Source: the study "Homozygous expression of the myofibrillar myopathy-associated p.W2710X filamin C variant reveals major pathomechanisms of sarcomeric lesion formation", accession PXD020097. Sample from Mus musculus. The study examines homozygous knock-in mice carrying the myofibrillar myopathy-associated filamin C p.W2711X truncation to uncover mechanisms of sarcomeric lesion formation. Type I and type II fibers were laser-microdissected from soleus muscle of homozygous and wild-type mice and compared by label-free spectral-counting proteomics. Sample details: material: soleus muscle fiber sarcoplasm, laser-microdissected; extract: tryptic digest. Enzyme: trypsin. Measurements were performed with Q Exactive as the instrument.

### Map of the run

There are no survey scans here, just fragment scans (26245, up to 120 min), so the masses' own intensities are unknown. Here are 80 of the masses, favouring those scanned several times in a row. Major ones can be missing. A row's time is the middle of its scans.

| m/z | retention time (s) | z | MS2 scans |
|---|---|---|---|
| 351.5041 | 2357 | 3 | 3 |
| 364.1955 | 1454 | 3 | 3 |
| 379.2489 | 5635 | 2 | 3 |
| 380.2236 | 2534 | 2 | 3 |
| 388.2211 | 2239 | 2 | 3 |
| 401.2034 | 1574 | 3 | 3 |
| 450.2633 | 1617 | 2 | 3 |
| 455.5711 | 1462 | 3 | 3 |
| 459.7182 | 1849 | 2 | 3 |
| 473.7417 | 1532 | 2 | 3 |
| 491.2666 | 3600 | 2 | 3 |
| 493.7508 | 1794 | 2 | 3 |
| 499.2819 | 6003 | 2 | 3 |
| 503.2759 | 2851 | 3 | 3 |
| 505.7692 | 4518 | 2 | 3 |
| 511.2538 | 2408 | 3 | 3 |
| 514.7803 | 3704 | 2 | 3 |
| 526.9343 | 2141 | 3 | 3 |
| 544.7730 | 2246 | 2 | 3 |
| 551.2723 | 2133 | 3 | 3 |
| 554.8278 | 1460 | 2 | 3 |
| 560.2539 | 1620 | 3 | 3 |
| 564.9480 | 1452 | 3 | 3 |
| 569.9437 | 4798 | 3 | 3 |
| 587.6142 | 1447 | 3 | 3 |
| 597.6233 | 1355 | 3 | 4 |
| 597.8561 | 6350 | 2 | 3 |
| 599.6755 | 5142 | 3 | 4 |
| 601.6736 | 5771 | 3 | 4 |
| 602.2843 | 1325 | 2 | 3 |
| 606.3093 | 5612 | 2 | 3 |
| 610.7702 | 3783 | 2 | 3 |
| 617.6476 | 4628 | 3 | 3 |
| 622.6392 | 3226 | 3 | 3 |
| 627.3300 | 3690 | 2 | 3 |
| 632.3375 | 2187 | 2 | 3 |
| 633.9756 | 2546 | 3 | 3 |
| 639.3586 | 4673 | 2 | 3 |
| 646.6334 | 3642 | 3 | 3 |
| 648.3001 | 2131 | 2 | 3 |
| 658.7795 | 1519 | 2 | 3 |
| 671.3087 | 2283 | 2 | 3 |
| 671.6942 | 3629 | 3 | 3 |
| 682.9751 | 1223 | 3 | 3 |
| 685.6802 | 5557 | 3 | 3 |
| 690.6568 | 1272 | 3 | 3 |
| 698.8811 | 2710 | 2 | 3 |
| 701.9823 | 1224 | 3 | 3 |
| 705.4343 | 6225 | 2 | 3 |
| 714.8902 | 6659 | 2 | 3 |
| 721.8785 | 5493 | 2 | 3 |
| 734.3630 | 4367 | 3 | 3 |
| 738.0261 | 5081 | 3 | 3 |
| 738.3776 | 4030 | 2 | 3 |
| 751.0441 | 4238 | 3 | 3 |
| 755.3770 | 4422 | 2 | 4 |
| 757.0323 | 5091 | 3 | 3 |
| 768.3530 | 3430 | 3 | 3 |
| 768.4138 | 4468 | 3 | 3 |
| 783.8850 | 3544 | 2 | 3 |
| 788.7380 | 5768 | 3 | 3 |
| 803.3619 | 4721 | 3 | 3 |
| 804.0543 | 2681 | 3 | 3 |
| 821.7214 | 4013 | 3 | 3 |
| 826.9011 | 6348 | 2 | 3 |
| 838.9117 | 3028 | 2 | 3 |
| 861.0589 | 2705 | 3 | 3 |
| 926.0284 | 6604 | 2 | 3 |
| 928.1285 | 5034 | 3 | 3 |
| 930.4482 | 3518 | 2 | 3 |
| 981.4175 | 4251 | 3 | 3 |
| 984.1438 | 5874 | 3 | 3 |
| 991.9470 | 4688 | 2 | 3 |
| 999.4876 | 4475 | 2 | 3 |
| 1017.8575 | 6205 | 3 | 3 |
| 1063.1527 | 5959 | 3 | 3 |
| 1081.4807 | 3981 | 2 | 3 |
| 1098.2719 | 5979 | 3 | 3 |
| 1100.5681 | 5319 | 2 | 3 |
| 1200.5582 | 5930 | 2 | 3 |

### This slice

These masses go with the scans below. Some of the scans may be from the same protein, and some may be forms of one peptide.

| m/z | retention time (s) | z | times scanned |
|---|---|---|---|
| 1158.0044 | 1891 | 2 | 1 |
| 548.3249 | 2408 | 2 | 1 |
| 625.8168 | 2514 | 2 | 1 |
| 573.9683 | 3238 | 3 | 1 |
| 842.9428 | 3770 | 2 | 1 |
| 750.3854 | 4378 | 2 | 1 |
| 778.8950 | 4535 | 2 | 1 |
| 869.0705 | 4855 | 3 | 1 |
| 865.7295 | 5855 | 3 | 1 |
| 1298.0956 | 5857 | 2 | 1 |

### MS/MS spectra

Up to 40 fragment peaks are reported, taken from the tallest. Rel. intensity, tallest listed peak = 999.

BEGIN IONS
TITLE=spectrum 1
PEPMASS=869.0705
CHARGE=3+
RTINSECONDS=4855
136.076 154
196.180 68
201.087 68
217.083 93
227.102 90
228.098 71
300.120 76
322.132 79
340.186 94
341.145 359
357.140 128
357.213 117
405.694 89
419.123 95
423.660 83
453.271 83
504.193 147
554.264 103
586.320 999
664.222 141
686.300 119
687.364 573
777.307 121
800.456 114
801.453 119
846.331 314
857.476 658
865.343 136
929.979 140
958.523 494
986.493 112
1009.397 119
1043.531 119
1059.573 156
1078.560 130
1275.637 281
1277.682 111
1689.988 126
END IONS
Rank 1: (cam)-STEEC(cam)LSYFGVSETTGLTPDQVK
Assignment confidence: less likely
Peak identities:
136.076 → imm. Y
217.083 → int. SE
228.098 → b2-H2O+
341.145 → int. PDQ
357.140 → b3-H2O+
357.213 → y3-NH3+
419.123 → int. EEC(cam)
504.193 → b4+
586.320 → y5+
664.222 → b5+
687.364 → y6+
777.307 → b6+
800.456 → y7+
846.331 → b7-H2O+
857.476 → y8+
958.523 → y9+
1009.397 → b8-H2O+
1059.573 → y10+
1275.637 → y12+

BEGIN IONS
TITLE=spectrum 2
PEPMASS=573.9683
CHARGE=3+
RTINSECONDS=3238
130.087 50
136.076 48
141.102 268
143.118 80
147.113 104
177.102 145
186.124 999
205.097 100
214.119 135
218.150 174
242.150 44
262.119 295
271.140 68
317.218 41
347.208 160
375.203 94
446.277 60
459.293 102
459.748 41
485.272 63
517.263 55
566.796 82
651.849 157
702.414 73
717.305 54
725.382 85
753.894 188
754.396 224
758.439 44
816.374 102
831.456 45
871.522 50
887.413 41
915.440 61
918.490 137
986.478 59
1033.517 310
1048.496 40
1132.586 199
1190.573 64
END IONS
Rank 1: unknown

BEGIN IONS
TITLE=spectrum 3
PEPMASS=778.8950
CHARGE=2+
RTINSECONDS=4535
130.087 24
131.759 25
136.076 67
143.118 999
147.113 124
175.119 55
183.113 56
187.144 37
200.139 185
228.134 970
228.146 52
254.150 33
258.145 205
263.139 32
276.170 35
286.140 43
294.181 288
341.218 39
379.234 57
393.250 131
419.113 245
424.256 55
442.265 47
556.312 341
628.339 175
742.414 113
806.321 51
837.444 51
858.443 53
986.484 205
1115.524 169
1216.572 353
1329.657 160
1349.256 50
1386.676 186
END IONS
Rank 1: (cam)-LGLTEEDSVYVFK
Assignment confidence: more likely than not
Peak identities:
130.087 → y1-NH3+
136.076 → imm. Y
143.118 → a1+
147.113 → y1+
200.139 → a2+
228.134 → b2+
263.139 → int. VY
276.170 → y2-H2O+
294.181 → y2+
341.218 → b3+
393.250 → y3+
424.256 → b4-H2O+
442.265 → b4+
556.312 → y4+
742.414 → y6+
986.484 → y8+
1115.524 → y9+
1216.572 → y10+
1329.657 → y11+
1386.676 → y12+

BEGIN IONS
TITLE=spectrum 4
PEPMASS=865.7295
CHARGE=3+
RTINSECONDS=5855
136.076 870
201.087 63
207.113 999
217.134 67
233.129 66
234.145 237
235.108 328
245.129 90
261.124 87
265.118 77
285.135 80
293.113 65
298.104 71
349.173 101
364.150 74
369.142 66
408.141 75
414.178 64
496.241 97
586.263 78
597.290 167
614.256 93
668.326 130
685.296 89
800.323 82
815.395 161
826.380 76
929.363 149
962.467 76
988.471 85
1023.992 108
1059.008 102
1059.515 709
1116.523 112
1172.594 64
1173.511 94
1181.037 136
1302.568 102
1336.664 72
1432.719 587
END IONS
Rank 1: AYEDAAEEFHPYIPFFATFDSK
Assignment confidence: almost certain
Peak identities:
136.076 → imm. Y
201.087 → int. AE
207.113 → a2+
217.134 → int. PF-CO
233.129 → int. PY-CO
234.145 → y2+
235.108 → b2+
245.129 → int. PF
261.124 → int. PY
265.118 → int. YE-CO
285.135 → int. FH
293.113 → int. YE
349.173 → y3+
364.150 → b3+
408.141 → int. YED
414.178 → int. EFH
496.241 → y4+
597.290 → y5+
668.326 → y6+
815.395 → y7+
962.467 → y8+
1059.008 → y18++
1059.515 → y9+
1116.523 → y19++
1172.594 → y10+
1181.037 → y20++
1432.719 → y12+

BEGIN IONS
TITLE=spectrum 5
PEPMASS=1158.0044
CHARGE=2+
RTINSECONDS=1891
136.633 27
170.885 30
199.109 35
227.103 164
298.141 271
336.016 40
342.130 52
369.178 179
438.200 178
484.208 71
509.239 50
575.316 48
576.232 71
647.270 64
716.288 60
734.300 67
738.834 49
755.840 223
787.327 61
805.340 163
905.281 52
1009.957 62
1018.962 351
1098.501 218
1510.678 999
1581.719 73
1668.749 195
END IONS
Rank 1: YDPEAASAPGSGNPC(cam)HEASAAQK
Assignment confidence: highly likely
Peak identities:
199.109 → int. PE-CO
227.103 → int. PE
298.141 → int. PEA
342.130 → int. DPE
369.178 → int. PEAA
575.316 → y6+
576.232 → b5+
647.270 → b6+
716.288 → b7-H2O+
734.300 → b7+
755.840 → y15++
787.327 → b8-H2O+
805.340 → b8+
1009.957 → y21-H2O++
1018.962 → y21++
1098.501 → y10+
1510.678 → y15+
1581.719 → y16+
1668.749 → y17+

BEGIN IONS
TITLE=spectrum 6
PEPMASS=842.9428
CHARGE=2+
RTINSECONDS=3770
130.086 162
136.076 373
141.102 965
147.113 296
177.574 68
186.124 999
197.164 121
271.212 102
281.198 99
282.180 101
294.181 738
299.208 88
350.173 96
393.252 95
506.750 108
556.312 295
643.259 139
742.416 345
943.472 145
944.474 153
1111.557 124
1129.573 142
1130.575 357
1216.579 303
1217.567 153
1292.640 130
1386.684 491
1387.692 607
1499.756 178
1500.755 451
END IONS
Rank 1: (cam)-KLGLTEEDSVYVFK
Assignment confidence: more likely than not
Not ruled out: K(cam)LGLTEEDSVYVFK - less likely
Peak identities for the first candidate:
130.086 → y1-NH3+
136.076 → imm. Y
147.113 → y1+
186.124 → b1+
271.212 → a2+
281.198 → b2-H2O+
282.180 → b2-NH3+
294.181 → y2+
299.208 → b2+
350.173 → int. SVY
393.252 → y3+
506.750 → b9-H2O++
556.312 → y4+
742.416 → y6+
943.472 → b8+
944.474 → b8+ 13C
1111.557 → b10-H2O+
1129.573 → b10+
1216.579 → y10+
1292.640 → b11+
1386.684 → y12+
1387.692 → y12+ 13C
1499.756 → y13+

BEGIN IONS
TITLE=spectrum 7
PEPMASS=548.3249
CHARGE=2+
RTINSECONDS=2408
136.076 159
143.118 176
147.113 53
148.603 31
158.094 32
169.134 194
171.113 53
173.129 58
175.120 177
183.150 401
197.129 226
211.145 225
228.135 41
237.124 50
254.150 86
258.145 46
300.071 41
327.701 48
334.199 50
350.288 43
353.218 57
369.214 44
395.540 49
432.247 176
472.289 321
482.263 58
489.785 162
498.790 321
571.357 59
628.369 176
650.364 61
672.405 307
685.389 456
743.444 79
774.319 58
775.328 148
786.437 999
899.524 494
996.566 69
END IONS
Rank 1: VPLTGPVK(fo)EK
Assignment confidence: highly likely
Peak identities:
147.113 → y1+
169.134 → a2+
183.150 → int. PL-CO
197.129 → b2+
211.145 → int. PL
254.150 → int. GPV
258.145 → y2-H2O+
353.218 → int. PVK(fo)
369.214 → int. PLTG
432.247 → y3+
482.263 → int. PVK(fo)E
489.785 → y9-H2O++
498.790 → y9++
628.369 → y5+
685.389 → y6+
786.437 → y7+
899.524 → y8+
996.566 → y9+

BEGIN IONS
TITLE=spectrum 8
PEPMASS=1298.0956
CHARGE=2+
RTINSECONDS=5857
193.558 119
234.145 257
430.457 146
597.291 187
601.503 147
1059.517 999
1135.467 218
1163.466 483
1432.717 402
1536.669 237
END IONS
Same neutral mass as scan 4, at another charge and at about the same time. Shared peaks include scan 4's y2+, y5+, y9+ and y12+.
Rank 1: AYEDAAEEFHPYIPFFATFDSK
Assignment confidence: about even
Peak identities:
234.145 → y2+
597.291 → y5+
1059.517 → y9+
1135.467 → a10+
1163.466 → b10+
1432.717 → y12+
1536.669 → b13+

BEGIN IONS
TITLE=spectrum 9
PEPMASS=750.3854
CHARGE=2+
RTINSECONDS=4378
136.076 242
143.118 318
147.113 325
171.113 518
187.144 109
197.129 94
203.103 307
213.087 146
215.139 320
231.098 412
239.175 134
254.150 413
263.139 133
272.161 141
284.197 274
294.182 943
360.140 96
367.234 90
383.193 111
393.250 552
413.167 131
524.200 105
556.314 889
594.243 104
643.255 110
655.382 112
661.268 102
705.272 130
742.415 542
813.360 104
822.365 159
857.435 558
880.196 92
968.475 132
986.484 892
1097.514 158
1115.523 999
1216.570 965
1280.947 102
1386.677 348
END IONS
Rank 1: LGLTEEDSVYVFK
Assignment confidence: almost certain
Peak identities:
136.076 → imm. Y
143.118 → a2+
147.113 → y1+
171.113 → b2+
187.144 → int. LT-CO
197.129 → int. LT-H2O
203.103 → int. TE-CO
213.087 → int. TE-H2O
215.139 → int. LT
231.098 → int. TE
254.150 → int. GLT-H2O
263.139 → int. VY
272.161 → int. GLT
284.197 → b3+
294.182 → y2+
360.140 → int. TEE
367.234 → b4-H2O+
393.250 → y3+
556.314 → y4+
655.382 → y5+
742.415 → y6+
857.435 → y7+
968.475 → y8-H2O+
986.484 → y8+
1097.514 → y9-H2O+
1115.523 → y9+
1216.570 → y10+
1386.677 → y12+

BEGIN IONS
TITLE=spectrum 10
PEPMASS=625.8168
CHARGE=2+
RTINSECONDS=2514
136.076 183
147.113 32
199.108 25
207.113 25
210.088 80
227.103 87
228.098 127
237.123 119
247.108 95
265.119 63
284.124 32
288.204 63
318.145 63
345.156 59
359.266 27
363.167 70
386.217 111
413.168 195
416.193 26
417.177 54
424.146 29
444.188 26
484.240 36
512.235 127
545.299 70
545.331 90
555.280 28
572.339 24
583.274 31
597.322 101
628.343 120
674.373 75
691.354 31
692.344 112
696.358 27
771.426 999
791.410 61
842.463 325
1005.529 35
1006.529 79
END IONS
Rank 1: GSTYAPEGEVLK
Assignment confidence: almost certain
Peak identities:
136.076 → imm. Y
147.113 → y1+
199.108 → int. PE-CO
227.103 → int. PE
228.098 → b3-H2O+
237.123 → int. TY-CO
247.108 → int. TY-H2O
265.119 → int. TY
284.124 → int. PEG
359.266 → y3+
386.217 → y7++
413.168 → int. PEGE
512.235 → int. PEGEV
545.331 → y5+
674.373 → y6+
771.426 → y7+
842.463 → y8+
1005.529 → y9+

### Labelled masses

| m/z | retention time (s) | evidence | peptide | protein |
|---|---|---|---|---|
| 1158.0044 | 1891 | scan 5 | YDPEAASAPGSGNPC(cam)HEASAAQK | DCD of Homo sapiens, a contaminant |
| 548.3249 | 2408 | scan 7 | VPLTGPVK(fo)EK | Atp2a1 |
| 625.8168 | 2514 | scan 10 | GSTYAPEGEVLK | Atp2a1 |
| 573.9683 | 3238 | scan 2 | unknown | - |
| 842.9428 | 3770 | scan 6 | (cam)-KLGLTEEDSVYVFK (site uncertain) | Casq1 |
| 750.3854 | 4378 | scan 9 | LGLTEEDSVYVFK | Casq1 |
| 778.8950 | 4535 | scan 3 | (cam)-LGLTEEDSVYVFK (uncertain) | Casq1, if the peptide is right |
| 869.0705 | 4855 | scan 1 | (cam)-STEEC(cam)LSYFGVSETTGLTPDQVK (only a guess) | Atp2a1, if the peptide is right |
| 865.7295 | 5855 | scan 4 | AYEDAAEEFHPYIPFFATFDSK | Casq1 |
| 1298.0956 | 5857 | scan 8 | AYEDAAEEFHPYIPFFATFDSK (uncertain) | Casq1, if the peptide is right |

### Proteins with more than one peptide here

- Scans 4, 6 and 9: 3 peptides of Calsequestrin-1 (Casq1, O09165). These scans cover residues 120-133 and 196-217 of its 405 residues. Scans 3 and 8 may belong here too.
- Scans 7 and 10: 2 peptides of Sarcoplasmic/endoplasmic reticulum calcium ATPase 1 (Atp2a1, Q8R429). These scans cover residues 386-397 and 535-544 of its 994 residues. Scan 1 may belong here too.